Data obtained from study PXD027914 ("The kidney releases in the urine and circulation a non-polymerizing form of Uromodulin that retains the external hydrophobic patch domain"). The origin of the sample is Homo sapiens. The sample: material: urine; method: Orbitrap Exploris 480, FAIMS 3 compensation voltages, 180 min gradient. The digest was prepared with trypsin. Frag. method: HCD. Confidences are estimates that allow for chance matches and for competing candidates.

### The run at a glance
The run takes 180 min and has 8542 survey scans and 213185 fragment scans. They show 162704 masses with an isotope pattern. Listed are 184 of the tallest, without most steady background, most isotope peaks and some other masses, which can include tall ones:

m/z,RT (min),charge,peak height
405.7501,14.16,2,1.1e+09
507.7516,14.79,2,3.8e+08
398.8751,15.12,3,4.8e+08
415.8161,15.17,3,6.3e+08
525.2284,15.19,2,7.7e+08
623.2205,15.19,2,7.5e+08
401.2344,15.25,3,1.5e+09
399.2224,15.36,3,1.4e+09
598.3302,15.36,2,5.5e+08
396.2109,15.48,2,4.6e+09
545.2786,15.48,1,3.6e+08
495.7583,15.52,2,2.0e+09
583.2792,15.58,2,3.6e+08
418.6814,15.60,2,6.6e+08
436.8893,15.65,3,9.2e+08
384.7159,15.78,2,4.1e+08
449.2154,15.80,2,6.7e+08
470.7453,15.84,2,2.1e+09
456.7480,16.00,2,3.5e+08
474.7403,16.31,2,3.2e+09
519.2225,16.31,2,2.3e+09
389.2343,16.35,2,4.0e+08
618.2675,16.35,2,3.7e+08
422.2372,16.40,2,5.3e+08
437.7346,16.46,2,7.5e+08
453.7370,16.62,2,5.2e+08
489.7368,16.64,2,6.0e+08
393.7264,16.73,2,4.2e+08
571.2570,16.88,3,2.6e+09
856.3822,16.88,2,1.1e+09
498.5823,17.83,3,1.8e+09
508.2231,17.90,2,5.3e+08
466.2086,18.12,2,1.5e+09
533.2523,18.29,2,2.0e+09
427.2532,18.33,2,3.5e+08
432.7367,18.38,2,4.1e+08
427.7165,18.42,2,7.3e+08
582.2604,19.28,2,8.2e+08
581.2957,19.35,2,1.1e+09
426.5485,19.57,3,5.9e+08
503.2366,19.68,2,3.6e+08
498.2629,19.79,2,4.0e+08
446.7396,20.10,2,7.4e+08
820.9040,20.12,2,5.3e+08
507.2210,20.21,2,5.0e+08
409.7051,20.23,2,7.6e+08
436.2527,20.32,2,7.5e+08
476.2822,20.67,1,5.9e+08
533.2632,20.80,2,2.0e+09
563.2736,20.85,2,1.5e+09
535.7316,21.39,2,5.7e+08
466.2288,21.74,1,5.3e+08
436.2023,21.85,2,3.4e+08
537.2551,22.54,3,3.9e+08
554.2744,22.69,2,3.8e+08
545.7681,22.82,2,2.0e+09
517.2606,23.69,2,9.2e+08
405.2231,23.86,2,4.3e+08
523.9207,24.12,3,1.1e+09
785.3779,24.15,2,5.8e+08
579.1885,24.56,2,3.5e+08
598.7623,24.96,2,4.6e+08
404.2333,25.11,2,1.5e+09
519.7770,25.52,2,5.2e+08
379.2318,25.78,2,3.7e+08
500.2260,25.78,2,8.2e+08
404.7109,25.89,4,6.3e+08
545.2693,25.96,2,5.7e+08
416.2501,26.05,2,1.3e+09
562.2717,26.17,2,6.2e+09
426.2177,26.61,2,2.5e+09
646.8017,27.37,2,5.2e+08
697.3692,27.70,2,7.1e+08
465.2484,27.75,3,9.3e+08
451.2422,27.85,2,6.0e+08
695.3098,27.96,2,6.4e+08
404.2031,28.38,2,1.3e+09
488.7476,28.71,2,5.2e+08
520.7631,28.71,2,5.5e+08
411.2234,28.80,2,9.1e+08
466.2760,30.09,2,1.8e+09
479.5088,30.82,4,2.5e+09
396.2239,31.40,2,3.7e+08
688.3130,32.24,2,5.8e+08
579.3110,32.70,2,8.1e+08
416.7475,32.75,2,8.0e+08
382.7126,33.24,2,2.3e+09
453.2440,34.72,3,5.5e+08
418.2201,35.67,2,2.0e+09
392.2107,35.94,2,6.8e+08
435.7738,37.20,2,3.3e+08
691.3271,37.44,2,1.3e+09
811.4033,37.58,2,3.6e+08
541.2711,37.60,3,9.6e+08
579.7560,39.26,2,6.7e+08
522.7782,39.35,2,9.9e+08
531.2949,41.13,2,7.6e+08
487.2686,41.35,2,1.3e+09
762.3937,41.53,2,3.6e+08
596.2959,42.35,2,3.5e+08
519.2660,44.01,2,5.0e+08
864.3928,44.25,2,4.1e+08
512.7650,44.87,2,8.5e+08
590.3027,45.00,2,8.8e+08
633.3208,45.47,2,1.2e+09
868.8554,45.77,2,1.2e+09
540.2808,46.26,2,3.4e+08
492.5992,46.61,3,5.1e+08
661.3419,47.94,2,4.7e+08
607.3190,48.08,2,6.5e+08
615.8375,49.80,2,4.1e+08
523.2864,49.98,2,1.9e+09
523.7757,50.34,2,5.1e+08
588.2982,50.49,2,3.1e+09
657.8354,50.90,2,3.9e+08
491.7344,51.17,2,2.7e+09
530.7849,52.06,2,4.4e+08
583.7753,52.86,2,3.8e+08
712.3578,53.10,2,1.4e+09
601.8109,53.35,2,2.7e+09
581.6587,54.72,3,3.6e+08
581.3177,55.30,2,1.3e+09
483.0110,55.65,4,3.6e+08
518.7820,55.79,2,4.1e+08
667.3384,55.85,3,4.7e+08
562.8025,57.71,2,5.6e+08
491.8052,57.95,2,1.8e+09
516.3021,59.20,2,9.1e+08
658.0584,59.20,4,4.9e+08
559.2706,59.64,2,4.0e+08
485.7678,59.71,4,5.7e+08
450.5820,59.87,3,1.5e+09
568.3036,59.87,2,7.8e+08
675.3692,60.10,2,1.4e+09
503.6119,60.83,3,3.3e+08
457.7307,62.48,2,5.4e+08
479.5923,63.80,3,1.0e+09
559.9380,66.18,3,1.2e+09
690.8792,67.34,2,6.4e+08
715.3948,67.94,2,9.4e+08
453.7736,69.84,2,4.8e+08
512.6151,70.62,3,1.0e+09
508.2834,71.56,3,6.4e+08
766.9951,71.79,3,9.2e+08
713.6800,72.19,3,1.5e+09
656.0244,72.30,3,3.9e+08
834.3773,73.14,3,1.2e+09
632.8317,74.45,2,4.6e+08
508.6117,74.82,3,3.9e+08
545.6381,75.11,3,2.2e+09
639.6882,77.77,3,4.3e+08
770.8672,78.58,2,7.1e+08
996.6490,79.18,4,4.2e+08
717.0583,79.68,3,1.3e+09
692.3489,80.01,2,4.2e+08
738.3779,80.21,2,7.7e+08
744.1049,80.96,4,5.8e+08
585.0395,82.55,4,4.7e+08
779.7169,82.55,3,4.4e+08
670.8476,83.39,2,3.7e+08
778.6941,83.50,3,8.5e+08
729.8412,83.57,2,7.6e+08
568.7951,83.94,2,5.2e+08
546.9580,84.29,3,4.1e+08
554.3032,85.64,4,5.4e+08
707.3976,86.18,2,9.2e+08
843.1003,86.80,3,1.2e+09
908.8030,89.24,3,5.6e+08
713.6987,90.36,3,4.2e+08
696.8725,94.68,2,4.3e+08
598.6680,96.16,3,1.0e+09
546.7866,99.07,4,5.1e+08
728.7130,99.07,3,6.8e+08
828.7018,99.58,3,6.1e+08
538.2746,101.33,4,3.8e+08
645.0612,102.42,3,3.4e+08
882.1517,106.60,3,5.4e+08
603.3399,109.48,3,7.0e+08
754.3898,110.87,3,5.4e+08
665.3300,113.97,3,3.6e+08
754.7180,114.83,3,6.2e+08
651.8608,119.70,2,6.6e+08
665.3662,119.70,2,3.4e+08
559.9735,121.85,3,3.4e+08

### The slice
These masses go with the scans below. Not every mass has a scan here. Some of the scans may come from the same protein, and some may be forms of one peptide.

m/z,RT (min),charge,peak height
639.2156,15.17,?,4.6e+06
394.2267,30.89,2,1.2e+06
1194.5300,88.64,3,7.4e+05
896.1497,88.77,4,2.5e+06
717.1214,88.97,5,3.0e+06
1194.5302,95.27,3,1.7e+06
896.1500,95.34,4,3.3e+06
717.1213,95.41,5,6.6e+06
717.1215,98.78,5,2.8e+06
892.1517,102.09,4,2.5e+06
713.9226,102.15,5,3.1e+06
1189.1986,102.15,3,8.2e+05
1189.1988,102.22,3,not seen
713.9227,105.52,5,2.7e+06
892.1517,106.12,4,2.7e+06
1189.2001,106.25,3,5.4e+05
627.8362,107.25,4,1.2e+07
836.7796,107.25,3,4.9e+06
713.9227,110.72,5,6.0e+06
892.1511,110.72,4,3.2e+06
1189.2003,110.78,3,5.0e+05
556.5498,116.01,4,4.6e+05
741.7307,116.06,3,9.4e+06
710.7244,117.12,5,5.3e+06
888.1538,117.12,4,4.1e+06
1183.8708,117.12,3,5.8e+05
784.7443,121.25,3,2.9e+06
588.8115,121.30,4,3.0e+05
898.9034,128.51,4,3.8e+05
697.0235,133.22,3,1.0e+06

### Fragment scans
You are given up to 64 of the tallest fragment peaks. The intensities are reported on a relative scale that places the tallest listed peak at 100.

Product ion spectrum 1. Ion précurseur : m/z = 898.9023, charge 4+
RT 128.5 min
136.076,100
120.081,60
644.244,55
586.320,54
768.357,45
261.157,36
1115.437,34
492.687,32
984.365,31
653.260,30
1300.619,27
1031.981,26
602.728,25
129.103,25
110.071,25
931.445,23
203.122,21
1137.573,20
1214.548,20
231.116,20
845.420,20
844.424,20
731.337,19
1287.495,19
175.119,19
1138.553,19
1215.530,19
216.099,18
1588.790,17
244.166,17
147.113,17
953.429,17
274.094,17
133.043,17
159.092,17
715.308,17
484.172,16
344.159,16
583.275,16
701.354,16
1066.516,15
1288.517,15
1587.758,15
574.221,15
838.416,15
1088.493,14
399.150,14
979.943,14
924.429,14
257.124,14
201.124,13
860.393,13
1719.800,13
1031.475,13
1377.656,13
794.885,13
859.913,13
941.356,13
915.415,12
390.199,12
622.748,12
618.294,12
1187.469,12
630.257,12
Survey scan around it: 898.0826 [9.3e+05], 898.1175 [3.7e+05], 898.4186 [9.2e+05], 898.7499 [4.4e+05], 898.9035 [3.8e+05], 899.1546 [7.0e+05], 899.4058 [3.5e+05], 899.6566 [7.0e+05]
Fragment matches:
m/z 110.071: imm H
m/z 120.081: imm F
m/z 129.103: y1-H2O
m/z 136.076: imm Y
m/z 147.113: y1
m/z 201.124: internal LS
m/z 203.122: internal MV-CO
m/z 216.099: internal SQ
m/z 231.116: internal MV
m/z 257.124: internal QQ
m/z 261.157: y2
m/z 344.159: internal SQQ
m/z 390.199: y3
m/z 492.687: b8++
m/z 574.221: b9++
m/z 586.320: y5
m/z 602.728: b10++
m/z 644.244: b11-H2O++
m/z 653.260: b11++
m/z 701.354: y6
m/z 838.416: y7
m/z 859.913: y15++
m/z 915.415: y16-NH3++
m/z 953.429: y8
m/z 984.365: b8
m/z 1031.475: y18++
m/z 1031.981: y18++ M+1
m/z 1066.516: y9
m/z 1137.573: y10
m/z 1287.495: b11-H2O
m/z 1300.619: y11
m/z 1587.758: y14
Call: (carb)-HMHFDGTDYGTLLSQQMGMVYALDHDPVENK [0.40]; else anything else [0.60]

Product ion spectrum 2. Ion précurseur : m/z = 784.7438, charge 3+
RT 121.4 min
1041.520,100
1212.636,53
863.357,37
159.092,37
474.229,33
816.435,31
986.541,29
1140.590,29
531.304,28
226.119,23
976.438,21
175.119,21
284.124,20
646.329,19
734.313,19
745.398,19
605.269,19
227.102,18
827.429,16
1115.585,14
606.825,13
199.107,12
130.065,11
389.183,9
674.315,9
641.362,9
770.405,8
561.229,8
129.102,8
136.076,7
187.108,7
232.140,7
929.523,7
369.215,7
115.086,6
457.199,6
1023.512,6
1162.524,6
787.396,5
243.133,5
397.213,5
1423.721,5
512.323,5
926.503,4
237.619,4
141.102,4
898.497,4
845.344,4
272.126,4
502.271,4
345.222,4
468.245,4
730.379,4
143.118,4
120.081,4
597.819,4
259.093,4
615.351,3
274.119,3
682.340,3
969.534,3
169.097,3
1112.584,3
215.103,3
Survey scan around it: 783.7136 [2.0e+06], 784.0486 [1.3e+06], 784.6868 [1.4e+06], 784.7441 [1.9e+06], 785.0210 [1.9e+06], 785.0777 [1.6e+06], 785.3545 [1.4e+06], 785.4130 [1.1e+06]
Fragment matches:
m/z 159.092: imm W
m/z 175.119: y1
m/z 187.108: internal VD-CO
m/z 199.107: internal PE-CO
m/z 215.103: internal VD
m/z 227.102: internal PE
m/z 232.140: y2
m/z 243.133: internal IE
m/z 259.093: internal EE
m/z 272.126: internal GVD
m/z 284.124: internal PEG
m/z 345.222: y3
m/z 468.245: internal PEGLA
m/z 512.323: b4
m/z 531.304: y4
m/z 597.819: y11-H2O++
m/z 606.825: y11++
m/z 641.362: b5
m/z 646.329: y5
m/z 745.398: y6
m/z 770.405: b6
m/z 816.435: y7
m/z 827.429: b7
m/z 898.497: a8
m/z 926.503: b8
m/z 929.523: y8
m/z 986.541: y9
m/z 1023.512: b9-H2O
m/z 1041.520: b9
m/z 1115.585: y10
m/z 1140.590: b10
m/z 1212.636: y11
m/z 1423.721: b13
Call: ERLIEEGVDVPEGLAVDWIGR [0.99]

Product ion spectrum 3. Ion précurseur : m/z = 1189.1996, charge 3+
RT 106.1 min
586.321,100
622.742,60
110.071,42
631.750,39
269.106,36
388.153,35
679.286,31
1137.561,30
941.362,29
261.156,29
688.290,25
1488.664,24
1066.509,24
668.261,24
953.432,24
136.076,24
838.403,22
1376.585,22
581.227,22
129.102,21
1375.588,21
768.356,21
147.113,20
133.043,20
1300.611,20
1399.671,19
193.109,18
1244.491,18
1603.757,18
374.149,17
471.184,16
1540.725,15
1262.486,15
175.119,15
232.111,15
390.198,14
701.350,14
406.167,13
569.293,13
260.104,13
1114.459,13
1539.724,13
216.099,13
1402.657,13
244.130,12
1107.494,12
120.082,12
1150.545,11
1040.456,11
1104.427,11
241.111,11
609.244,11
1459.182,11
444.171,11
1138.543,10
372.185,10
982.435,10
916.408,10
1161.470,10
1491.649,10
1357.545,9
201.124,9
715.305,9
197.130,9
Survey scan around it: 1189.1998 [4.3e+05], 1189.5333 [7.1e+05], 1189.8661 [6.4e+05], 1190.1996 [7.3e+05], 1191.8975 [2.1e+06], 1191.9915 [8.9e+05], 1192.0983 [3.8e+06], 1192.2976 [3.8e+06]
Fragment matches:
m/z 110.071: imm H
m/z 120.082: imm F
m/z 129.102: y1-H2O
m/z 136.076: imm Y
m/z 147.113: y1
m/z 197.130: internal PV
m/z 201.124: internal LS
m/z 216.099: internal SQ
m/z 241.111: a2
m/z 244.130: y2-NH3
m/z 261.156: y2
m/z 269.106: b2
m/z 372.185: y3-H2O
m/z 388.153: b3-H2O
m/z 390.198: y3
m/z 406.167: b3
m/z 471.184: b8++
m/z 569.293: y5-NH3
m/z 581.227: b10++
m/z 586.321: y5
m/z 622.742: b11-H2O++
m/z 631.750: b11++
m/z 668.261: b5
m/z 679.286: b12-H2O++
m/z 688.290: b12++
m/z 701.350: y6
m/z 838.403: y7
m/z 916.408: b16++
m/z 941.362: b8
m/z 953.432: y8
m/z 1066.509: y9
m/z 1104.427: b9
m/z 1137.561: y10
m/z 1244.491: b11-H2O
m/z 1262.486: b11
m/z 1300.611: y11
m/z 1357.545: b12-H2O
m/z 1375.588: b12
m/z 1376.585: b12 M+1
m/z 1399.671: y12
m/z 1488.664: b13
m/z 1603.757: y14
Call: HMHFDGTDYGTLLSQQMGM(ox)VYALDHDPVENK [0.85]; else HMHFDGTDYGTLLSQQM(ox)GMVYALDHDPVENK [0.15]

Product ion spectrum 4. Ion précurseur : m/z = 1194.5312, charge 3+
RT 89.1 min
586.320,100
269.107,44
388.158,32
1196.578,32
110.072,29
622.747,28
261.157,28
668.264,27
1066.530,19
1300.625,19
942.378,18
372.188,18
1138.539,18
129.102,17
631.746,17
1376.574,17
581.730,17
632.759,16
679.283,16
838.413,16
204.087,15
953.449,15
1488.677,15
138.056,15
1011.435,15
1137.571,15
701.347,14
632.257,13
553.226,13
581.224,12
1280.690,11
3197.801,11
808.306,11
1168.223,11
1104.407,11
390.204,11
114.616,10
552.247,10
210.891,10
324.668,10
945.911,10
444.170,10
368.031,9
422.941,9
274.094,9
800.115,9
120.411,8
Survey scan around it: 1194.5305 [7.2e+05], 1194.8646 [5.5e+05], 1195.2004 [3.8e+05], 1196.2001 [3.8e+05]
Relative to scan 3, the neutral mass is about 15.99 Da heavier. Recurring here: scan 3's y3, y5, y6, y7, y8, y9, y10 and y11.
Fragment matches:
m/z 110.072: imm H
m/z 129.102: y1-H2O
m/z 261.157: y2
m/z 269.107: b2
m/z 372.188: y3-H2O
m/z 388.158: b3-H2O
m/z 390.204: y3
m/z 553.226: b4
m/z 581.224: b10++
m/z 581.730: b10++ M+1
m/z 586.320: y5
m/z 622.747: b11-H2O++
m/z 631.746: b11++
m/z 668.264: b5
m/z 679.283: b12-H2O++
m/z 701.347: y6
m/z 808.306: b7-H2O
m/z 838.413: y7
m/z 953.449: y8
m/z 1066.530: y9
m/z 1104.407: b9
m/z 1137.571: y10
m/z 1300.625: y11
m/z 1488.677: b13
Call: HMHFDGTDYGTLLSQQM(ox)GM(ox)VYALDHDPVENK [0.99]

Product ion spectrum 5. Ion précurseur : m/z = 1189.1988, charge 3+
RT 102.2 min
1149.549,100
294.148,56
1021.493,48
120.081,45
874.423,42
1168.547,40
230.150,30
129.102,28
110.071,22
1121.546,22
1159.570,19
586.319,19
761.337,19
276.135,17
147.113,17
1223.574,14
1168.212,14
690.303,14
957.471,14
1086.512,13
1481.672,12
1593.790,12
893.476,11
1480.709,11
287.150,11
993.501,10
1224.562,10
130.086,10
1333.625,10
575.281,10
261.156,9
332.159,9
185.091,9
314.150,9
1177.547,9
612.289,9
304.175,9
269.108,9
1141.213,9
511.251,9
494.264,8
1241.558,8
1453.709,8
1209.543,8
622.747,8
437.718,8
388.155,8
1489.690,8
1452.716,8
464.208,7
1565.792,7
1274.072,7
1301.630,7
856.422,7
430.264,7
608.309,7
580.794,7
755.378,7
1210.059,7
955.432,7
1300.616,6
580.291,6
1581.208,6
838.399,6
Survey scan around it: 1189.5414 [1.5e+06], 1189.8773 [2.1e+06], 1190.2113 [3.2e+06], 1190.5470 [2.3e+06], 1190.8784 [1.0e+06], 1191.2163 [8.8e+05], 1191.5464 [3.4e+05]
Fragment matches:
m/z 110.071: imm H
m/z 120.081: imm F
m/z 129.102: y1-H2O
m/z 130.086: y1-NH3
m/z 147.113: y1
m/z 261.156: y2
m/z 269.108: b2
m/z 388.155: b3-H2O
m/z 586.319: y5
m/z 622.747: b11-H2O++
m/z 838.399: y7
m/z 1300.616: y11
m/z 1301.630: y11 M+1
Call: HMHFDGTDYGTLLSQQM(ox)GMVYALDHDPVENK [0.30]; else HMHFDGTDYGTLLSQQMGM(ox)VYALDHDPVENK [0.25]; else anything else [0.45]

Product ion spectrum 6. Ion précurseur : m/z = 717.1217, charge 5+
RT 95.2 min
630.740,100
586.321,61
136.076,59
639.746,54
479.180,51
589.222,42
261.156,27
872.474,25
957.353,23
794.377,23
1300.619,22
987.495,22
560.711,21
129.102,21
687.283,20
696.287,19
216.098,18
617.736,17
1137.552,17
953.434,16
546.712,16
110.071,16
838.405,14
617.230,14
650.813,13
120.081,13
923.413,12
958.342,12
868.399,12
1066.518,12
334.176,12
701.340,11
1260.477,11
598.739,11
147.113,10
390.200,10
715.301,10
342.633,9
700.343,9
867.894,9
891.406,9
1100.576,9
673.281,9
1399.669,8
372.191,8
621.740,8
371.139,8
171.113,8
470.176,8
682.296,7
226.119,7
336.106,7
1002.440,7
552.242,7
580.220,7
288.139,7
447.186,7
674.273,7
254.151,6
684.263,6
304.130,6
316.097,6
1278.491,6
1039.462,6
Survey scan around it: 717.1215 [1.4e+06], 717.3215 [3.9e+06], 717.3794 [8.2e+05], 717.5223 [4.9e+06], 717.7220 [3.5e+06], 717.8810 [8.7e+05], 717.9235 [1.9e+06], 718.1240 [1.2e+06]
The same neutral mass as scan 4, at another charge, but 6 min later. A modification may sit on another residue here, which would move the fragments between the two sites. Recurring here: that scan's y3, y5, y6, y7, y8, y9, y10 and y11.
Fragment matches:
m/z 110.071: imm H
m/z 120.081: imm F
m/z 129.102: y1-H2O
m/z 136.076: imm Y
m/z 147.113: y1
m/z 216.098: internal SQ
m/z 261.156: y2
m/z 288.139: internal GMV
m/z 334.176: internal VYA
m/z 336.106: internal M(ox)GM
m/z 342.633: b5++
m/z 371.139: b6++
m/z 372.191: y3-H2O
m/z 390.200: y3
m/z 470.176: b8-H2O++
m/z 479.180: b8++
m/z 560.711: b9++
m/z 580.220: b10-H2O++
m/z 586.321: y5
m/z 589.222: b10++
m/z 630.740: b11-H2O++
m/z 639.746: b11++
m/z 650.813: y11++
m/z 684.263: b5
m/z 687.283: b12-H2O++
m/z 696.287: b12++
m/z 700.343: y12++
m/z 701.340: y6
m/z 794.377: y14++
m/z 838.405: y7
m/z 867.894: y15++
m/z 868.399: y15++ M+1
m/z 923.413: y16-NH3++
m/z 953.434: y8
m/z 957.353: b8
m/z 1039.462: y18++
m/z 1066.518: y9
m/z 1137.552: y10
m/z 1260.477: b11-H2O
m/z 1278.491: b11
m/z 1300.619: y11
Call: HM(ox)HFDGTDYGTLLSQQM(ox)GMVYALDHDPVENK [0.95]; else HM(ox)HFDGTDYGTLLSQQMGM(ox)VYALDHDPVENK [0.05]

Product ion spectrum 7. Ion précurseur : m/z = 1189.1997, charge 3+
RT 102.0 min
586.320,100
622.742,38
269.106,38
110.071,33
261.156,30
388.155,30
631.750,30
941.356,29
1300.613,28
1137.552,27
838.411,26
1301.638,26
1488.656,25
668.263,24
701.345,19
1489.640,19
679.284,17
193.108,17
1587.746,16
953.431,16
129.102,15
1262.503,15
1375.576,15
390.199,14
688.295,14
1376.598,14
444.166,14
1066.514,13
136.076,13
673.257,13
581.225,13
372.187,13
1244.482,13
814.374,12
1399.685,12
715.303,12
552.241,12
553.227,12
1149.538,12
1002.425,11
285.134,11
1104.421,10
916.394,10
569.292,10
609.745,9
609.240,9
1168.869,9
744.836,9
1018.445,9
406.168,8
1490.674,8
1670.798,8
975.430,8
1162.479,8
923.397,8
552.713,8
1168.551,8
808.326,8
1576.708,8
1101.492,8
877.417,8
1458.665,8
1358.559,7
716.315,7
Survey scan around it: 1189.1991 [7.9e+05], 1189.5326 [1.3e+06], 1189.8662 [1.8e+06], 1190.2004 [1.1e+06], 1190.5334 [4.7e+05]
Same precursor as scan 3, but 4 min earlier. A modification may sit on another residue here, which would move the fragments between the two sites. The peaks in common include scan 3's y5, y6, y7, y8, y9, y10, y11 and y12.
Fragment matches:
m/z 110.071: imm H
m/z 129.102: y1-H2O
m/z 136.076: imm Y
m/z 261.156: y2
m/z 269.106: b2
m/z 285.134: internal HF
m/z 372.187: y3-H2O
m/z 388.155: b3-H2O
m/z 390.199: y3
m/z 406.168: b3
m/z 552.713: b9++
m/z 553.227: b4
m/z 581.225: b10++
m/z 586.320: y5
m/z 622.742: b11-H2O++
m/z 631.750: b11++
m/z 668.263: b5
m/z 679.284: b12-H2O++
m/z 688.295: b12++
m/z 701.345: y6
m/z 744.836: b13++
m/z 808.326: b7-H2O
m/z 838.411: y7
m/z 916.394: b16++
m/z 923.397: y16-NH3++
m/z 941.356: b8
m/z 953.431: y8
m/z 1018.445: b18++
m/z 1066.514: y9
m/z 1104.421: b9
m/z 1137.552: y10
m/z 1244.482: b11-H2O
m/z 1262.503: b11
m/z 1300.613: y11
m/z 1375.576: b12
m/z 1399.685: y12
m/z 1488.656: b13
m/z 1587.746: y14
Call: HMHFDGTDYGTLLSQQM(ox)GMVYALDHDPVENK [0.98]

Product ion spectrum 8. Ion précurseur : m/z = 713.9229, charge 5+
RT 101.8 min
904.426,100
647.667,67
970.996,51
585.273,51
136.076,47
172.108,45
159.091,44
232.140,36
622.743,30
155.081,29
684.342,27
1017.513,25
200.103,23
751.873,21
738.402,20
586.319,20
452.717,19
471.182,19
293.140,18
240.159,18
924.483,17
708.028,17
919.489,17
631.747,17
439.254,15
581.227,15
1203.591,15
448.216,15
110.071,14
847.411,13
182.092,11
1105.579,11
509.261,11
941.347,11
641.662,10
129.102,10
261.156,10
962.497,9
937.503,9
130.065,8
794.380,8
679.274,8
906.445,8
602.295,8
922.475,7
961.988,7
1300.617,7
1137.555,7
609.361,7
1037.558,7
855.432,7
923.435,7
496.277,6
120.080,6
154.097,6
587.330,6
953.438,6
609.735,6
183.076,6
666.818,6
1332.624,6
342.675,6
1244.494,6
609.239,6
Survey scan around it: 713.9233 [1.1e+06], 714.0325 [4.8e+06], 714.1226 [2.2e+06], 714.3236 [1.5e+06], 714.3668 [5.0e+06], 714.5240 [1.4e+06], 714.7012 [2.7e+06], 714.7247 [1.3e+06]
Same neutral mass as scan 7, in a different charge state and at about the same time. Recurring here: that scan's b8, b10++, b11++, y2, y5, y8, y10 and y11.
Fragment matches:
m/z 110.071: imm H
m/z 120.080: imm F
m/z 129.102: y1-H2O
m/z 136.076: imm Y
m/z 261.156: y2
m/z 471.182: b8++
m/z 581.227: b10++
m/z 586.319: y5
m/z 622.743: b11-H2O++
m/z 631.747: b11++
m/z 794.380: y14++
m/z 941.347: b8
m/z 953.438: y8
m/z 1137.555: y10
m/z 1244.494: b11-H2O
m/z 1300.617: y11
Call: HMHFDGTDYGTLLSQQM(ox)GMVYALDHDPVENK [0.75]; else HMHFDGTDYGTLLSQQMGM(ox)VYALDHDPVENK [0.15]

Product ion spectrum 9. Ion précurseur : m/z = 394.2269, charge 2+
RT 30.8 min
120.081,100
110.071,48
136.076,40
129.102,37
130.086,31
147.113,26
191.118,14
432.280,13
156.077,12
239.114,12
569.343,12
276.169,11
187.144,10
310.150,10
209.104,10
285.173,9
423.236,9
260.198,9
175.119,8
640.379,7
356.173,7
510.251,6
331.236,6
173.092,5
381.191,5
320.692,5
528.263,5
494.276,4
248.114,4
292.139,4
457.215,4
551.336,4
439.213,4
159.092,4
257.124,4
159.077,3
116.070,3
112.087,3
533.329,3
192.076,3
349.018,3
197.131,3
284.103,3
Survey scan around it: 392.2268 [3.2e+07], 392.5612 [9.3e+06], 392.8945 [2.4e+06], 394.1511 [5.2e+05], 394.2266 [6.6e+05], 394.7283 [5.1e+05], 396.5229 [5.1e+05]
Fragment matches:
m/z 110.071: imm H
m/z 120.081: imm F
m/z 129.102: y1-H2O
m/z 130.086: y1-NH3
m/z 147.113: y1
m/z 173.092: internal TA
m/z 191.118: a2
m/z 209.104: internal AH
m/z 239.114: internal HT
m/z 260.198: y2
m/z 276.169: y5-H2O++
m/z 285.173: y5++
m/z 292.139: internal AHT-H2O
m/z 310.150: internal AHT
m/z 320.692: y6++
m/z 331.236: y3
m/z 356.173: b3
m/z 381.191: internal AHTA
m/z 423.236: internal HTAL
m/z 432.280: y4
m/z 439.213: b4-H2O
m/z 457.215: b4
m/z 510.251: b5-H2O
m/z 528.263: b5
m/z 551.336: y5-H2O
m/z 569.343: y5
m/z 640.379: y6
Call: FAHTALK [0.99]

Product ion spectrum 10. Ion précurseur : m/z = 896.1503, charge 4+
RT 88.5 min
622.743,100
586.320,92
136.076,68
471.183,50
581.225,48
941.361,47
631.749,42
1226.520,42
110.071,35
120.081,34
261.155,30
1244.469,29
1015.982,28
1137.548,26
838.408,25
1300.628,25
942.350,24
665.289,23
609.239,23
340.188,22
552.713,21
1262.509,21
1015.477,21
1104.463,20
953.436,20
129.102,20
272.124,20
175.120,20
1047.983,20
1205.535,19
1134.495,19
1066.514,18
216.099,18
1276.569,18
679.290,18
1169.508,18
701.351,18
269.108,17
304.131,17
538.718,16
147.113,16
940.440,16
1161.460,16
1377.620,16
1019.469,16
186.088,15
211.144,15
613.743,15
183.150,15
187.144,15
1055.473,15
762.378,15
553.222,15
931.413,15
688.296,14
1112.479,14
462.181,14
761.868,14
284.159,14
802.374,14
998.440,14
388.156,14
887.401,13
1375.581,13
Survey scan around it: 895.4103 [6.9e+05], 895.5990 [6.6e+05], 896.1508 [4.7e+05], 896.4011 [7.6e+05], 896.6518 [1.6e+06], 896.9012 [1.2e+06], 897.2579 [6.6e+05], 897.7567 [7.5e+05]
The same neutral mass as scan 6, at another charge, but 7 min earlier. A modification may sit on another residue here, which would move the fragments between the two sites. Recurring here: scan 6's y2, y5, y6, y7, y8, y9, y10 and y11.
Fragment matches:
m/z 110.071: imm H
m/z 120.081: imm F
m/z 129.102: y1-H2O
m/z 136.076: imm Y
m/z 147.113: y1
m/z 216.099: internal SQ
m/z 261.155: y2
m/z 269.108: b2
m/z 304.131: internal GM(ox)V
m/z 388.156: b3-H2O
m/z 462.181: b8-H2O++
m/z 471.183: b8++
m/z 552.713: b9++
m/z 581.225: b10++
m/z 586.320: y5
m/z 622.743: b11-H2O++
m/z 631.749: b11++
m/z 679.290: b18+++
m/z 688.296: b12++
m/z 701.351: y6
m/z 802.374: y14++
m/z 838.408: y7
m/z 931.413: y16-NH3++
m/z 941.361: b8
m/z 953.436: y8
m/z 1066.514: y9
m/z 1137.548: y10
m/z 1161.460: b10
m/z 1244.469: b11-H2O
m/z 1262.509: b11
m/z 1300.628: y11
m/z 1375.581: b12
Call: HMHFDGTDYGTLLSQQM(ox)GM(ox)VYALDHDPVENK [0.99]

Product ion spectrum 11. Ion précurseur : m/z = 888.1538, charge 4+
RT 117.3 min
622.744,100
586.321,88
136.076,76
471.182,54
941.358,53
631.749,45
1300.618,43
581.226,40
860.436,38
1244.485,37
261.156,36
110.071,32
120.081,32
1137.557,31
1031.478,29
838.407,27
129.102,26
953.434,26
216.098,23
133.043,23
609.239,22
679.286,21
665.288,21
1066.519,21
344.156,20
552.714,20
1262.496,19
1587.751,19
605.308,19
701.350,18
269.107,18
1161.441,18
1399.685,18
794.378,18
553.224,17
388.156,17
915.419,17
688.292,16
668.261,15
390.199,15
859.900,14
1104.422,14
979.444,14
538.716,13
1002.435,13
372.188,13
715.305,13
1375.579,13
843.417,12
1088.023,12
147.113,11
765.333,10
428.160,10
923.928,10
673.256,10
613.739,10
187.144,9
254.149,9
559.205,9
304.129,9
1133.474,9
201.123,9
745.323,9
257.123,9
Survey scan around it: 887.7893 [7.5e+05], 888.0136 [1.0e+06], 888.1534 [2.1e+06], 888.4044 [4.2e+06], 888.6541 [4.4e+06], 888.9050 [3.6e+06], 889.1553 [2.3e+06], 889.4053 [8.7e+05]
Relative to scan 3, this peptide measures about 15.99 Da lighter. Recurring here: that scan's y5, y6, y7, y8, y9, y10, y11 and y12. Moved by the same mass: scan 3's y14 to 1587.751.
Fragment matches:
m/z 110.071: imm H
m/z 120.081: imm F
m/z 129.102: y1-H2O
m/z 136.076: imm Y
m/z 147.113: y1
m/z 201.123: internal LS
m/z 216.098: internal SQ
m/z 257.123: internal QQ
m/z 261.156: y2
m/z 269.107: b2
m/z 344.156: internal SQQ
m/z 372.188: y3-H2O
m/z 388.156: b3-H2O
m/z 390.199: y3
m/z 471.182: b8++
m/z 552.714: b9++
m/z 581.226: b10++
m/z 586.321: y5
m/z 622.744: b11-H2O++
m/z 631.749: b11++
m/z 668.261: b5
m/z 679.286: b12-H2O++
m/z 688.292: b12++
m/z 701.350: y6
m/z 794.378: y14++
m/z 838.407: y7
m/z 859.900: y15++
m/z 915.419: y16-NH3++
m/z 923.928: y16++
m/z 941.358: b8
m/z 953.434: y8
m/z 979.444: y17-NH3++
m/z 1031.478: y18++
m/z 1066.519: y9
m/z 1088.023: y19++
m/z 1104.422: b9
m/z 1137.557: y10
m/z 1161.441: b10
m/z 1244.485: b11-H2O
m/z 1262.496: b11
m/z 1300.618: y11
m/z 1375.579: b12
m/z 1399.685: y12
m/z 1587.751: y14
Call: HMHFDGTDYGTLLSQQMGMVYALDHDPVENK [0.99]

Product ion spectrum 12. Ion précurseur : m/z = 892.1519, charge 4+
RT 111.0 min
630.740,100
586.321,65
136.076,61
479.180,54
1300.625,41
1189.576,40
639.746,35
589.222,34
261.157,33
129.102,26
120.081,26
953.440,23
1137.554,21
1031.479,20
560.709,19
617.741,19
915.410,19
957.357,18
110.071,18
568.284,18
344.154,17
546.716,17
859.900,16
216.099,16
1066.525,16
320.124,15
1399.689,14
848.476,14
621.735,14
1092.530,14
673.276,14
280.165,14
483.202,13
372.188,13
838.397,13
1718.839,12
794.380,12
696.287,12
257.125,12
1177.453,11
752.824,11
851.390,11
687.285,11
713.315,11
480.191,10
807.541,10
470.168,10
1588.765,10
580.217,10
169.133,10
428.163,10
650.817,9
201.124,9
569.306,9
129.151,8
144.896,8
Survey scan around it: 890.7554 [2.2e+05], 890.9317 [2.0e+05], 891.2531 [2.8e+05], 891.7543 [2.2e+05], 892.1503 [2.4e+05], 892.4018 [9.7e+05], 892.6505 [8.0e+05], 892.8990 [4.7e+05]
Same neutral mass as scan 7, in a different charge state, but 9 min later. A modification may sit on another residue here, which would move the fragments between the two sites. Recurring here: that scan's y2, y5, y7, y8, y9, y10, y11 and y12.
Fragment matches:
m/z 110.071: imm H
m/z 120.081: imm F
m/z 129.102: y1-H2O
m/z 136.076: imm Y
m/z 201.124: internal LS
m/z 216.099: internal SQ
m/z 257.125: internal QQ
m/z 261.157: y2
m/z 320.124: internal FDG
m/z 372.188: y3-H2O
m/z 470.168: b8-H2O++
m/z 479.180: b8++
m/z 560.709: b9++
m/z 580.217: b10-H2O++
m/z 586.321: y5
m/z 589.222: b10++
m/z 630.740: b11-H2O++
m/z 639.746: b11++
m/z 650.817: y11++
m/z 687.285: b12-H2O++
m/z 696.287: b12++
m/z 752.824: b13++
m/z 794.380: y14++
m/z 838.397: y7
m/z 851.390: y15-NH3++
m/z 859.900: y15++
m/z 915.410: b16-H2O++
m/z 953.440: y8
m/z 957.357: b8
m/z 1031.479: y18++
m/z 1066.525: y9
m/z 1137.554: y10
m/z 1177.453: b10
m/z 1300.625: y11
m/z 1399.689: y12
Call: HM(ox)HFDGTDYGTLLSQQMGMVYALDHDPVENK [0.99]

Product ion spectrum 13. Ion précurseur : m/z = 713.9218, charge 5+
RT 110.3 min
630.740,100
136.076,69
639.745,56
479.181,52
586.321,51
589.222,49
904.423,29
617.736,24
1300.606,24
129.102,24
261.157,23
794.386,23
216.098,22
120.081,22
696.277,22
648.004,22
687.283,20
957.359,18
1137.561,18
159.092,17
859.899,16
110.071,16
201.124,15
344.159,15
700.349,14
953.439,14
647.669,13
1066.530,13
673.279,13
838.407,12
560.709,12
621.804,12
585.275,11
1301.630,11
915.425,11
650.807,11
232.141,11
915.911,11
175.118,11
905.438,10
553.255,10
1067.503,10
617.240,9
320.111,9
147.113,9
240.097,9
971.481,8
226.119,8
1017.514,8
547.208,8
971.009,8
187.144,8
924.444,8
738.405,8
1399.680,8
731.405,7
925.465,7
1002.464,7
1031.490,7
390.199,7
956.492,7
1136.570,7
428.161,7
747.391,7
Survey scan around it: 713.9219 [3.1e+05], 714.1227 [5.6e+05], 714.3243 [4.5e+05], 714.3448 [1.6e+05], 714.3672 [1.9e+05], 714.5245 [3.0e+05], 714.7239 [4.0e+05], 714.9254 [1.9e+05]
Same neutral mass as scan 3, at another charge, but 4 min later. A modification may sit on another residue here, which would move the fragments between the two sites. Shared peaks include scan 3's y3, y5, y7, y8, y9, y10, y11 and y12.
Fragment matches:
m/z 110.071: imm H
m/z 120.081: imm F
m/z 129.102: y1-H2O
m/z 136.076: imm Y
m/z 147.113: y1
m/z 201.124: internal LS
m/z 216.098: internal SQ
m/z 261.157: y2
m/z 320.111: internal MGM
m/z 344.159: internal SQQ
m/z 390.199: y3
m/z 479.181: b8++
m/z 560.709: b9++
m/z 586.321: y5
m/z 589.222: b10++
m/z 630.740: b11-H2O++
m/z 639.745: b11++
m/z 650.807: y11++
m/z 687.283: b12-H2O++
m/z 696.277: b12++
m/z 700.349: y12++
m/z 794.386: y14++
m/z 838.407: y7
m/z 859.899: y15++
m/z 915.425: y16-NH3++
m/z 953.439: y8
m/z 957.359: b8
m/z 1031.490: y18++
m/z 1066.530: y9
m/z 1137.561: y10
m/z 1300.606: y11
m/z 1399.680: y12
Call: HM(ox)HFDGTDYGTLLSQQMGMVYALDHDPVENK [0.99]

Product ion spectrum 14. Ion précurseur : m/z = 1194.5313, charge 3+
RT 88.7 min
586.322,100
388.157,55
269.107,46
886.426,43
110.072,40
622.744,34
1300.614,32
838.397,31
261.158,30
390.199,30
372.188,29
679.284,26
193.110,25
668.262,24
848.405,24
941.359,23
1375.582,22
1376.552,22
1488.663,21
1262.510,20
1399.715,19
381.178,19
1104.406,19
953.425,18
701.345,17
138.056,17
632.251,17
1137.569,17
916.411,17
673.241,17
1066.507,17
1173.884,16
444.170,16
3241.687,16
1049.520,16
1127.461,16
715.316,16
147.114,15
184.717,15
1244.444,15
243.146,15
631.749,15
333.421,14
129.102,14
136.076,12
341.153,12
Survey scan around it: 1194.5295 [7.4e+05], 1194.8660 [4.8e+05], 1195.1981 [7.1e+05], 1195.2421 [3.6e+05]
Same neutral mass as scan 10, in a different charge state and at about the same time. The peaks in common include that scan's y2, y5, y6, y7, y8, y9, y10 and y11.
Fragment matches:
m/z 110.072: imm H
m/z 129.102: y1-H2O
m/z 136.076: imm Y
m/z 147.114: y1
m/z 243.146: y2-H2O
m/z 261.158: y2
m/z 269.107: b2
m/z 372.188: y3-H2O
m/z 388.157: b3-H2O
m/z 390.199: y3
m/z 586.322: y5
m/z 622.744: b11-H2O++
m/z 631.749: b11++
m/z 632.251: b11++ M+1
m/z 668.262: b5
m/z 679.284: b12-H2O++
m/z 701.345: y6
m/z 838.397: y7
m/z 916.411: b16++
m/z 941.359: b8
m/z 953.425: y8
m/z 1066.507: y9
m/z 1104.406: b9
m/z 1137.569: y10
m/z 1262.510: b11
m/z 1300.614: y11
m/z 1375.582: b12
m/z 1488.663: b13
Call: HMHFDGTDYGTLLSQQM(ox)GM(ox)VYALDHDPVENK [0.99]

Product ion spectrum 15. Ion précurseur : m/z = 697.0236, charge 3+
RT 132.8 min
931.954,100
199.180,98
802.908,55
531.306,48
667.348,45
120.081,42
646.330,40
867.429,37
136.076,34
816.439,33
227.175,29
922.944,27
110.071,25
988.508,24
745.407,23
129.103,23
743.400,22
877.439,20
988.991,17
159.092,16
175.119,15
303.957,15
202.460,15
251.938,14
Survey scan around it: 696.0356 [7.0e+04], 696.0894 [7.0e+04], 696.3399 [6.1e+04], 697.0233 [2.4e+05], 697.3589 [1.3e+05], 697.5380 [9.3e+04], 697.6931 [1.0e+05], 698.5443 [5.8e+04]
Compared with scan 2, this peptide measures about 263.16 Da lighter. Recurring here: scan 2's y1, y4, y5, y6 and y7.
Fragment matches:
m/z 159.092: imm W
m/z 175.119: y1
m/z 199.180: a2
m/z 227.175: b2
m/z 531.306: y4
m/z 646.330: y5
m/z 667.348: y12++
m/z 745.407: y6
m/z 802.908: y15++
m/z 816.439: y7
m/z 867.429: y16++
m/z 922.944: y17-H2O++
m/z 931.954: y17++
Call: LIEEGVDVPEGLAVDWIGR with a sodium ion in place of a proton (+21.982 Da); the site is not settled [0.90]

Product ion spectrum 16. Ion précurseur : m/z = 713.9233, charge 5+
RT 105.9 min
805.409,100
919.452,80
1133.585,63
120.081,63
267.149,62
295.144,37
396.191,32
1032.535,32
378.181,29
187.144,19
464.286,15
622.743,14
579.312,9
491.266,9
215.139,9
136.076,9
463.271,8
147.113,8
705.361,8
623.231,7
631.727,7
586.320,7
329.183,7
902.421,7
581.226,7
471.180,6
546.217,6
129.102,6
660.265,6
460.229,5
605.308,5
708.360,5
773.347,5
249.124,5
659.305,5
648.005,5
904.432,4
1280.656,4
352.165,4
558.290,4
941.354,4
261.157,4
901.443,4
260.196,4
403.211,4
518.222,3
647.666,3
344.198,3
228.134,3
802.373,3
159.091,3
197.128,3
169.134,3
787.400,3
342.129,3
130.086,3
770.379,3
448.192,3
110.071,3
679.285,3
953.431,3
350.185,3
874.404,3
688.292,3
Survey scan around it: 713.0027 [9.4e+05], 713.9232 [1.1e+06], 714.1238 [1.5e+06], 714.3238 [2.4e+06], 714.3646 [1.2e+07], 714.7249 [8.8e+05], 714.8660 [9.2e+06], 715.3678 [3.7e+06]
Same neutral mass as scan 12, in a different charge state, but 5 min earlier. A modification may sit on another residue here, which would move the fragments between the two sites. Shared peaks include that scan's y2, y5 and y8.
Fragment matches:
m/z 110.071: imm H
m/z 120.081: imm F
m/z 129.102: y1-H2O
m/z 130.086: y1-NH3
m/z 136.076: imm Y
m/z 147.113: y1
m/z 261.157: y2
m/z 471.180: b8++
m/z 581.226: b10++
m/z 586.320: y5
m/z 622.743: b11-H2O++
m/z 679.285: b12-H2O++
m/z 688.292: b12++
m/z 770.379: y14-CH4SO++
m/z 802.373: y14++
m/z 941.354: b8
m/z 953.431: y8
Call: HMHFDGTDYGTLLSQQMGM(ox)VYALDHDPVENK [0.80]; else HMHFDGTDYGTLLSQQM(ox)GMVYALDHDPVENK [0.05]
Probable co-eluting peptide: FFTINPEDGFIK, 2+, precursor 714.36. Ions: y2 260.196, b2 295.144, b3 396.191, y4 464.286, y5 579.312, y6 708.360, y7 805.409, y8 919.452, y9 1032.535, y10 1133.585, y11 1280.656

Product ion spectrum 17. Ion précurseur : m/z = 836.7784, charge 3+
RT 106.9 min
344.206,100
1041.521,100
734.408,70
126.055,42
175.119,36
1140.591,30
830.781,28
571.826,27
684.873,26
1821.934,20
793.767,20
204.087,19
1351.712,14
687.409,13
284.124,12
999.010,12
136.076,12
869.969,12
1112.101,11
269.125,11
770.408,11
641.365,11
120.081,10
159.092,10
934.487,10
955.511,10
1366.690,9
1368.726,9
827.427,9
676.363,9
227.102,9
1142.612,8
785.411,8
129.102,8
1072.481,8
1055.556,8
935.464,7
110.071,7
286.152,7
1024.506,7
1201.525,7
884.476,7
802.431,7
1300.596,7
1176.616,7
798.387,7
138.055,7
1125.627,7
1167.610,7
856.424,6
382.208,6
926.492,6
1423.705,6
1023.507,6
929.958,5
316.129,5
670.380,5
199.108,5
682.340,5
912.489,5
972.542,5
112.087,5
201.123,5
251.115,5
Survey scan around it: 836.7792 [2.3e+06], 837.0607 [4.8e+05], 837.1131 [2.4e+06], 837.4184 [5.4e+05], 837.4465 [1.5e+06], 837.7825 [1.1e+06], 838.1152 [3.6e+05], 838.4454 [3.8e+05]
Compared with scan 2, the neutral mass is about 156.10 Da heavier. The peaks in common include scan 2's b5, b6, b7, b8, b9, b10, b13 and y1. Shifted by that mass, divided by the ion's charge: scan 2's y4 to 687.409 (y5 here), y5 to 802.431 (y6 here), y7 to 972.542 (y8 here), y11 to 1368.726 (y12 here), y11++ to 684.873 (y12++ here).
Fragment matches:
m/z 112.087: imm R-NH3
m/z 159.092: imm W
m/z 175.119: y1
m/z 199.108: internal PE-CO
m/z 227.102: internal PE
m/z 269.125: b2-NH3
m/z 284.124: internal PEG
m/z 286.152: b2
m/z 344.206: y5++
m/z 382.208: b3-NH3
m/z 571.826: y10++
m/z 641.365: b5
m/z 670.380: y5-NH3
m/z 676.363: y12-NH3++
m/z 684.873: y12++
m/z 687.409: y5
m/z 734.408: y13++
m/z 770.408: b6
m/z 785.411: y6-NH3
m/z 793.767: y21+++
m/z 802.431: y6
m/z 827.427: b7
m/z 830.781: prec-H2O+++
m/z 869.969: y16++
m/z 884.476: y7-NH3
m/z 926.492: b8
m/z 934.487: y17++
m/z 955.511: y8-NH3
m/z 972.542: y8
m/z 999.010: y18++
m/z 1023.507: b9-H2O
m/z 1024.506: b9-NH3
m/z 1041.521: b9
m/z 1055.556: y19++
m/z 1112.101: y20++
m/z 1125.627: y10-NH3
m/z 1140.591: b10
m/z 1167.610: b21++
m/z 1351.712: y12-NH3
m/z 1366.690: b12
m/z 1368.726: y12
m/z 1423.705: b13
m/z 1821.934: b17
Call: ERLIEEGVDVPEGLAVDWIGRR [0.99]

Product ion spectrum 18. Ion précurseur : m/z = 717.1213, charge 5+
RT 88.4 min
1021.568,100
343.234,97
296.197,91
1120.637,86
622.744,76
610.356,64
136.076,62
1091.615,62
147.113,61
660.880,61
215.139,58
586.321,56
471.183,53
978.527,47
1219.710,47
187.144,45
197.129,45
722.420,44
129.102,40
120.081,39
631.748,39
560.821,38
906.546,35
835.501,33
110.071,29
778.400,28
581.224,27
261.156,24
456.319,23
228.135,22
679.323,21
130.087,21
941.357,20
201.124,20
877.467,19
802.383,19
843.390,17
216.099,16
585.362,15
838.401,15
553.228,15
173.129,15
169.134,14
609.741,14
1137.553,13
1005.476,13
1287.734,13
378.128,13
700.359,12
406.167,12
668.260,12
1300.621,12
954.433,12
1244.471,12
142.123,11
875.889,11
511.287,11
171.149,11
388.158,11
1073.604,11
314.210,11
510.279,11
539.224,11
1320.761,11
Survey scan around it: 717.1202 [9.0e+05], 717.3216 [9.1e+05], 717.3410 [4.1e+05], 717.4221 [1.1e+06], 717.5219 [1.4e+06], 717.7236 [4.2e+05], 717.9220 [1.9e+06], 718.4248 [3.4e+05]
Same neutral mass as scan 4, in a different charge state. The peaks in common include that scan's b5, b10++, b11++, y2, y5, y7, y10 and y11.
Fragment matches:
m/z 110.071: imm H
m/z 120.081: imm F
m/z 129.102: y1-H2O
m/z 130.087: y1-NH3
m/z 136.076: imm Y
m/z 147.113: y1
m/z 261.156: y2
m/z 296.197: internal LLS-H2O
m/z 314.210: internal LLS
m/z 388.158: b3-H2O
m/z 406.167: b3
m/z 471.183: b8++
m/z 553.228: b4
m/z 581.224: b10++
m/z 586.321: y5
m/z 622.744: b11-H2O++
m/z 631.748: b11++
m/z 668.260: b5
m/z 700.359: y12++
m/z 802.383: y14++
m/z 838.401: y7
m/z 875.889: y15++
m/z 941.357: b8
m/z 1137.553: y10
m/z 1244.471: b11-H2O
m/z 1300.621: y11
Call: HMHFDGTDYGTLLSQQM(ox)GM(ox)VYALDHDPVENK [0.99]

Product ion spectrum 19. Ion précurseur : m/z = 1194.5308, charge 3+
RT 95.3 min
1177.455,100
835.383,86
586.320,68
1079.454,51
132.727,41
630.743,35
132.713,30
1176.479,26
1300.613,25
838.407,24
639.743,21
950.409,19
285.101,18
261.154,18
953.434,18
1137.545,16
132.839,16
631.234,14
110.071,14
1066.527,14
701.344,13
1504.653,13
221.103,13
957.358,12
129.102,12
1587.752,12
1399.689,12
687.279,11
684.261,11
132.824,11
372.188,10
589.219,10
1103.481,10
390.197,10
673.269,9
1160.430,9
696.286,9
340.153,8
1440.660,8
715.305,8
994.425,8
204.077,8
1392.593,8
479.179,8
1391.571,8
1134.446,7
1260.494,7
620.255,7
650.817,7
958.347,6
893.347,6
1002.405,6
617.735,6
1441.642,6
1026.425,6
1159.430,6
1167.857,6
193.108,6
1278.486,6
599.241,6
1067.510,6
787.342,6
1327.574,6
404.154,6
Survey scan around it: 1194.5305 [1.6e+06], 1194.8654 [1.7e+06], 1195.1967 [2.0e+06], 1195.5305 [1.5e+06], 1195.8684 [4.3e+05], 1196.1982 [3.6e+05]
Same neutral mass as scan 18, in a different charge state, but 7 min later. A modification may sit on another residue here, which would move the fragments between the two sites. Shared peaks include scan 18's y2, y5, y7, y10 and y11.
Fragment matches:
m/z 110.071: imm H
m/z 129.102: y1-H2O
m/z 221.103: b2-CH4SO
m/z 261.154: y2
m/z 285.101: b2
m/z 372.188: y3-H2O
m/z 390.197: y3
m/z 404.154: b3-H2O
m/z 479.179: b8++
m/z 586.320: y5
m/z 589.219: b10++
m/z 620.255: b5-CH4SO
m/z 630.743: b11-H2O++
m/z 639.743: b11++
m/z 650.817: y11++
m/z 684.261: b5
m/z 687.279: b12-H2O++
m/z 696.286: b12++
m/z 701.344: y6
m/z 787.342: b14-H2O++
m/z 838.407: y7
m/z 953.434: y8
m/z 957.358: b8
m/z 1026.425: b18++
m/z 1066.527: y9
m/z 1137.545: y10
m/z 1159.430: b10-H2O
m/z 1177.455: b10
m/z 1260.494: b11-H2O
m/z 1278.486: b11
m/z 1300.613: y11
m/z 1327.574: b12-CH4SO
m/z 1391.571: b12
m/z 1399.689: y12
m/z 1440.660: y26-H2O++
m/z 1504.653: b13
m/z 1587.752: y14
Call: HM(ox)HFDGTDYGTLLSQQM(ox)GMVYALDHDPVENK [0.98]

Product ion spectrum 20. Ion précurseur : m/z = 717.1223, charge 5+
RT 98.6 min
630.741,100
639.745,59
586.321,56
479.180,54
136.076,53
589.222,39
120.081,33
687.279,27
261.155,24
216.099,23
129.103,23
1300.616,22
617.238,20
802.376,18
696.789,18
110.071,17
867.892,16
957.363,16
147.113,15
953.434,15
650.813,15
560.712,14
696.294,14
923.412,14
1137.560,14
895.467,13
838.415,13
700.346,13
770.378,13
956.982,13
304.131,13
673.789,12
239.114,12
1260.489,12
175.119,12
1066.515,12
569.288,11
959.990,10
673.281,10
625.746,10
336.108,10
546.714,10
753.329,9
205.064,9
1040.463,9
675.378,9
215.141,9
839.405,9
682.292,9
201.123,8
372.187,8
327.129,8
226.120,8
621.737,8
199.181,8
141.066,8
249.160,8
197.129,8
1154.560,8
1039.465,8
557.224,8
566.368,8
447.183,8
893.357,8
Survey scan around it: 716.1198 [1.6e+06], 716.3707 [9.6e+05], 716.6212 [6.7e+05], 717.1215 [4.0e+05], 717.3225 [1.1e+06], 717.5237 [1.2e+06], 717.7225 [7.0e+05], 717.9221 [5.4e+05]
Same precursor as scan 6, but 3 min later. A modification may sit on another residue here, which would move the fragments between the two sites. Recurring here: scan 6's y8, y9, y10, y11, y11++, y12++, y15++ and y18++.
Fragment matches:
m/z 110.071: imm H
m/z 120.081: imm F
m/z 129.103: y1-H2O
m/z 136.076: imm Y
m/z 147.113: y1
m/z 197.129: internal PV
m/z 201.123: internal LS
m/z 205.064: internal GM(ox)
m/z 215.141: internal TL
m/z 216.099: internal SQ
m/z 261.155: y2
m/z 304.131: internal GM(ox)V
m/z 336.108: internal MGM(ox)
m/z 372.187: y3-H2O
m/z 479.180: b8++
m/z 560.712: b9++
m/z 569.288: y10++
m/z 586.321: y5
m/z 589.222: b10++
m/z 630.741: b11-H2O++
m/z 639.745: b11++
m/z 650.813: y11++
m/z 687.279: b12-H2O++
m/z 696.294: b12++
m/z 696.789: b12++ M+1
m/z 700.346: y12++
m/z 770.378: y14-CH4SO++
m/z 802.376: y14++
m/z 838.415: y7
m/z 867.892: y15++
m/z 893.357: b8-CH4SO
m/z 923.412: y16-NH3++
m/z 953.434: y8
m/z 957.363: b8
m/z 1039.465: y18++
m/z 1066.515: y9
m/z 1137.560: y10
m/z 1260.489: b11-H2O
m/z 1300.616: y11
Call: HM(ox)HFDGTDYGTLLSQQMGM(ox)VYALDHDPVENK [0.90]; else HM(ox)HFDGTDYGTLLSQQM(ox)GMVYALDHDPVENK [0.10]

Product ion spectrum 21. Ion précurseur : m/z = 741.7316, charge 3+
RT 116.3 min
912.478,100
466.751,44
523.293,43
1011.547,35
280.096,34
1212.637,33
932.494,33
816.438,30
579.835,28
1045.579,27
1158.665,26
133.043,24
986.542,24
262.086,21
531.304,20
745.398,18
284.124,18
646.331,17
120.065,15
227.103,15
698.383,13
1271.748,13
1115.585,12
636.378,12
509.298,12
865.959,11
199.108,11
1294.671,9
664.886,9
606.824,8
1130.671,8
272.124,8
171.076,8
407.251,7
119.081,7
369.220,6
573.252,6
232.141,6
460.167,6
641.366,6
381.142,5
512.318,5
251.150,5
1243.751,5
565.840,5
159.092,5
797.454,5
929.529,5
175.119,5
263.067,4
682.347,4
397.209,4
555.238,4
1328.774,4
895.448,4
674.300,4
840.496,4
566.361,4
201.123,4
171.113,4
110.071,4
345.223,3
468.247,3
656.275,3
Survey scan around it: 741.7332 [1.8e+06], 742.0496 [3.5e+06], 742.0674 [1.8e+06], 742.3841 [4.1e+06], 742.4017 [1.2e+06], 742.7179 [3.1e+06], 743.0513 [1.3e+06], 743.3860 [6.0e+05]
Compared with scan 2, the neutral mass is about 129.04 Da lighter. The peaks in common include scan 2's y5, y6, y7, y8, y9, y10, y11 and y11++. Shifted by that mass: that scan's b5 to 512.318 (b4 here), b6 to 641.366 (b5 here), b7 to 698.383 (b6 here), b8 to 797.454 (b7 here), b9 to 912.478 (b8 here).
Fragment matches:
m/z 159.092: imm W
m/z 171.113: internal GL
m/z 175.119: y1
m/z 199.108: internal PE-CO
m/z 227.103: internal PE
m/z 232.141: y2
m/z 272.124: internal GVD
m/z 284.124: internal PEG
m/z 345.223: y3
m/z 397.209: internal PEGL
m/z 468.247: internal PEGLA
m/z 512.318: b4
m/z 531.304: y4
m/z 606.824: y11++
m/z 641.366: b5
m/z 646.331: y5
m/z 698.383: b6
m/z 745.398: y6
m/z 797.454: b7
m/z 816.438: y7
m/z 895.448: b8-NH3
m/z 912.478: b8
m/z 929.529: y8
m/z 986.542: y9
m/z 1011.547: b9
m/z 1115.585: y10
m/z 1212.637: y11
m/z 1294.671: b12
Call: RLIEEGVDVPEGLAVDWIGR [0.99]

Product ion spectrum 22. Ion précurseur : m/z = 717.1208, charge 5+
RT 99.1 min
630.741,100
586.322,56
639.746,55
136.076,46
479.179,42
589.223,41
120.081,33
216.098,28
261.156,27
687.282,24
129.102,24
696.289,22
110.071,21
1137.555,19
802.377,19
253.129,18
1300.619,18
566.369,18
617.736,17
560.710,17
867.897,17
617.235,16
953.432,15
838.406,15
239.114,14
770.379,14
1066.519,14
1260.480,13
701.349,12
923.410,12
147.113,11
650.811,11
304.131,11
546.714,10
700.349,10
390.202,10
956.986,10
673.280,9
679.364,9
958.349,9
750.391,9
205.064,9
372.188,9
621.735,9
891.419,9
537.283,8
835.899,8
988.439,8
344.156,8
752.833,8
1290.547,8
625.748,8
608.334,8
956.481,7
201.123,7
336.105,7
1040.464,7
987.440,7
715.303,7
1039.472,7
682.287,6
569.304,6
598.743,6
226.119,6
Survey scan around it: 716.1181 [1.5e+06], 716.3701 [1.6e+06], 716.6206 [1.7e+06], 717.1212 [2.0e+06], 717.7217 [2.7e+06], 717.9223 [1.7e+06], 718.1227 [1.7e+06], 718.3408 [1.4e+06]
Same precursor as scan 18, but 11 min later. A modification may sit on another residue here, which would move the fragments between the two sites. The peaks in common include that scan's y1, y2, y5, y7, y10, y11, y12++ and y14++.
Fragment matches:
m/z 110.071: imm H
m/z 120.081: imm F
m/z 129.102: y1-H2O
m/z 136.076: imm Y
m/z 147.113: y1
m/z 201.123: internal LS
m/z 205.064: internal GM(ox)
m/z 216.098: internal SQ
m/z 261.156: y2
m/z 304.131: internal GM(ox)V
m/z 336.105: internal MGM(ox)
m/z 344.156: internal SQQ
m/z 372.188: y3-H2O
m/z 390.202: y3
m/z 479.179: b8++
m/z 560.710: b9++
m/z 586.322: y5
m/z 589.223: b10++
m/z 630.741: b11-H2O++
m/z 639.746: b11++
m/z 650.811: y11++
m/z 687.282: b12-H2O++
m/z 696.289: b12++
m/z 700.349: y12++
m/z 701.349: y6
m/z 752.833: b13++
m/z 770.379: y14-CH4SO++
m/z 802.377: y14++
m/z 835.899: y15-CH4SO++
m/z 838.406: y7
m/z 867.897: y15++
m/z 923.410: y16-NH3++
m/z 953.432: y8
m/z 987.440: y17-NH3++
m/z 1039.472: y18++
m/z 1066.519: y9
m/z 1137.555: y10
m/z 1260.480: b11-H2O
m/z 1300.619: y11
Call: HM(ox)HFDGTDYGTLLSQQMGM(ox)VYALDHDPVENK [0.90]; else HM(ox)HFDGTDYGTLLSQQM(ox)GMVYALDHDPVENK [0.05]

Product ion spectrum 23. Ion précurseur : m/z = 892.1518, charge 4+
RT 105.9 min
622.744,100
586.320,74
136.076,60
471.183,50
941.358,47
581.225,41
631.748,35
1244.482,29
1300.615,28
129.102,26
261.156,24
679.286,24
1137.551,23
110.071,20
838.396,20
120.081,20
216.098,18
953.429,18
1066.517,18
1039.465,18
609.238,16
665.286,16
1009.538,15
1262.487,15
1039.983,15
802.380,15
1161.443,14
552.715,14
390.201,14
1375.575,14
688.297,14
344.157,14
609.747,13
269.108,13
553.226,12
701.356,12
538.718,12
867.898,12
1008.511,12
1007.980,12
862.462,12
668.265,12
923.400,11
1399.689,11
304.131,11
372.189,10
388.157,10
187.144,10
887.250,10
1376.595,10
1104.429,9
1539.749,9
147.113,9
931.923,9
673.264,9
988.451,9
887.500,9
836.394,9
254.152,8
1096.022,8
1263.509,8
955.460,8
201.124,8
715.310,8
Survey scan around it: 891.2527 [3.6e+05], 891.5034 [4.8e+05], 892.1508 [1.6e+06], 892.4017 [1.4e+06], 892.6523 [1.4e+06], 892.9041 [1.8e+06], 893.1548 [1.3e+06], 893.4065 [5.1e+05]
The same precursor as scan 12, but 5 min earlier. A modification may sit on another residue here, which would move the fragments between the two sites. Shared peaks include that scan's y2, y5, y7, y8, y9, y10, y11 and y12.
Fragment matches:
m/z 110.071: imm H
m/z 120.081: imm F
m/z 129.102: y1-H2O
m/z 136.076: imm Y
m/z 147.113: y1
m/z 201.124: internal LS
m/z 216.098: internal SQ
m/z 261.156: y2
m/z 269.108: b2
m/z 304.131: internal GM(ox)V
m/z 344.157: internal SQQ
m/z 372.189: y3-H2O
m/z 388.157: b3-H2O
m/z 390.201: y3
m/z 471.183: b8++
m/z 552.715: b9++
m/z 553.226: b4
m/z 581.225: b10++
m/z 586.320: y5
m/z 622.744: b11-H2O++
m/z 631.748: b11++
m/z 668.265: b5
m/z 679.286: b12-H2O++
m/z 688.297: b12++
m/z 701.356: y6
m/z 802.380: y14++
m/z 838.396: y7
m/z 867.898: y15++
m/z 923.400: y16-NH3++
m/z 931.923: y16++
m/z 941.358: b8
m/z 953.429: y8
m/z 1039.465: y18++
m/z 1066.517: y9
m/z 1096.022: y19++
m/z 1104.429: b9
m/z 1137.551: y10
m/z 1161.443: b10
m/z 1244.482: b11-H2O
m/z 1262.487: b11
m/z 1300.615: y11
m/z 1375.575: b12
m/z 1399.689: y12
m/z 1539.749: y14-CH4SO
Call: HMHFDGTDYGTLLSQQMGM(ox)VYALDHDPVENK [0.85]; else HMHFDGTDYGTLLSQQM(ox)GMVYALDHDPVENK [0.10]

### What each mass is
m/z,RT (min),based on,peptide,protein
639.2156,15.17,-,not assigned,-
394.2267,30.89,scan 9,FAHTALK,EGF
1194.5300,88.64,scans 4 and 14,HMHFDGTDYGTLLSQQM(ox)GM(ox)VYALDHDPVENK,EGF
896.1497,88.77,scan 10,HMHFDGTDYGTLLSQQM(ox)GM(ox)VYALDHDPVENK,EGF
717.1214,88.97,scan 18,HMHFDGTDYGTLLSQQM(ox)GM(ox)VYALDHDPVENK,EGF
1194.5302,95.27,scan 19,HM(ox)HFDGTDYGTLLSQQM(ox)GMVYALDHDPVENK,EGF
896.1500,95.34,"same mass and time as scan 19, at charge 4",HM(ox)HFDGTDYGTLLSQQM(ox)GMVYALDHDPVENK,EGF
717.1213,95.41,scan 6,HM(ox)HFDGTDYGTLLSQQM(ox)GMVYALDHDPVENK (site uncertain),EGF
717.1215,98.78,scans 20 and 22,HM(ox)HFDGTDYGTLLSQQMGM(ox)VYALDHDPVENK (site uncertain),EGF
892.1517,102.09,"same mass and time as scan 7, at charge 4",HMHFDGTDYGTLLSQQM(ox)GMVYALDHDPVENK,EGF
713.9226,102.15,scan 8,HMHFDGTDYGTLLSQQM(ox)GMVYALDHDPVENK (site uncertain),EGF
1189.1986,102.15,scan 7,HMHFDGTDYGTLLSQQM(ox)GMVYALDHDPVENK,EGF
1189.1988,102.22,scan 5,HMHFDGTDYGTLLSQQM(ox)GMVYALDHDPVENK (only a guess),"EGF, if the peptide is right"
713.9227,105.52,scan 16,HMHFDGTDYGTLLSQQMGM(ox)VYALDHDPVENK (site uncertain),EGF
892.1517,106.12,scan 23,HMHFDGTDYGTLLSQQMGM(ox)VYALDHDPVENK (site uncertain),EGF
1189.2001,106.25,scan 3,HMHFDGTDYGTLLSQQMGM(ox)VYALDHDPVENK (site uncertain),EGF
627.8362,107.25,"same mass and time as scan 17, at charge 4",ERLIEEGVDVPEGLAVDWIGRR,EGF
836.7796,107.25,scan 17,ERLIEEGVDVPEGLAVDWIGRR,EGF
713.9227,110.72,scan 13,HM(ox)HFDGTDYGTLLSQQMGMVYALDHDPVENK,EGF
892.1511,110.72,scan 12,HM(ox)HFDGTDYGTLLSQQMGMVYALDHDPVENK,EGF
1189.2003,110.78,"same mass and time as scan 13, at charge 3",HM(ox)HFDGTDYGTLLSQQMGMVYALDHDPVENK,EGF
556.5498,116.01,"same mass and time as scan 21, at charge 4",RLIEEGVDVPEGLAVDWIGR,EGF
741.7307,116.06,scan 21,RLIEEGVDVPEGLAVDWIGR,EGF
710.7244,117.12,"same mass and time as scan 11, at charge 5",HMHFDGTDYGTLLSQQMGMVYALDHDPVENK,EGF
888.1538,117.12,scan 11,HMHFDGTDYGTLLSQQMGMVYALDHDPVENK,EGF
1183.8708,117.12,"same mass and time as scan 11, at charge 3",HMHFDGTDYGTLLSQQMGMVYALDHDPVENK,EGF
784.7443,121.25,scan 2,ERLIEEGVDVPEGLAVDWIGR,EGF
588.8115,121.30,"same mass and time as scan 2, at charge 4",ERLIEEGVDVPEGLAVDWIGR,EGF
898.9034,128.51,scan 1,(carb)-HMHFDGTDYGTLLSQQMGMVYALDHDPVENK (only a guess),"EGF, if the peptide is right"
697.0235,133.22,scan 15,"LIEEGVDVPEGLAVDWIGR plus a sodium ion in place of a proton (+21.982 Da), site not determined",EGF

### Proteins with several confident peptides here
- Scans 2, 3, 4, 6, 7, 8, 9, 10, 11, 12, 13, 14, 15, 16, 17, 18, 19, 20, 21, 22 and 23: 6 peptides of Pro-epidermal growth factor (EGF, P01133). These scans cover residues 495-525, 528-534 and 547-568 of its 1207 residues. Scans 1 and 5 may belong here too.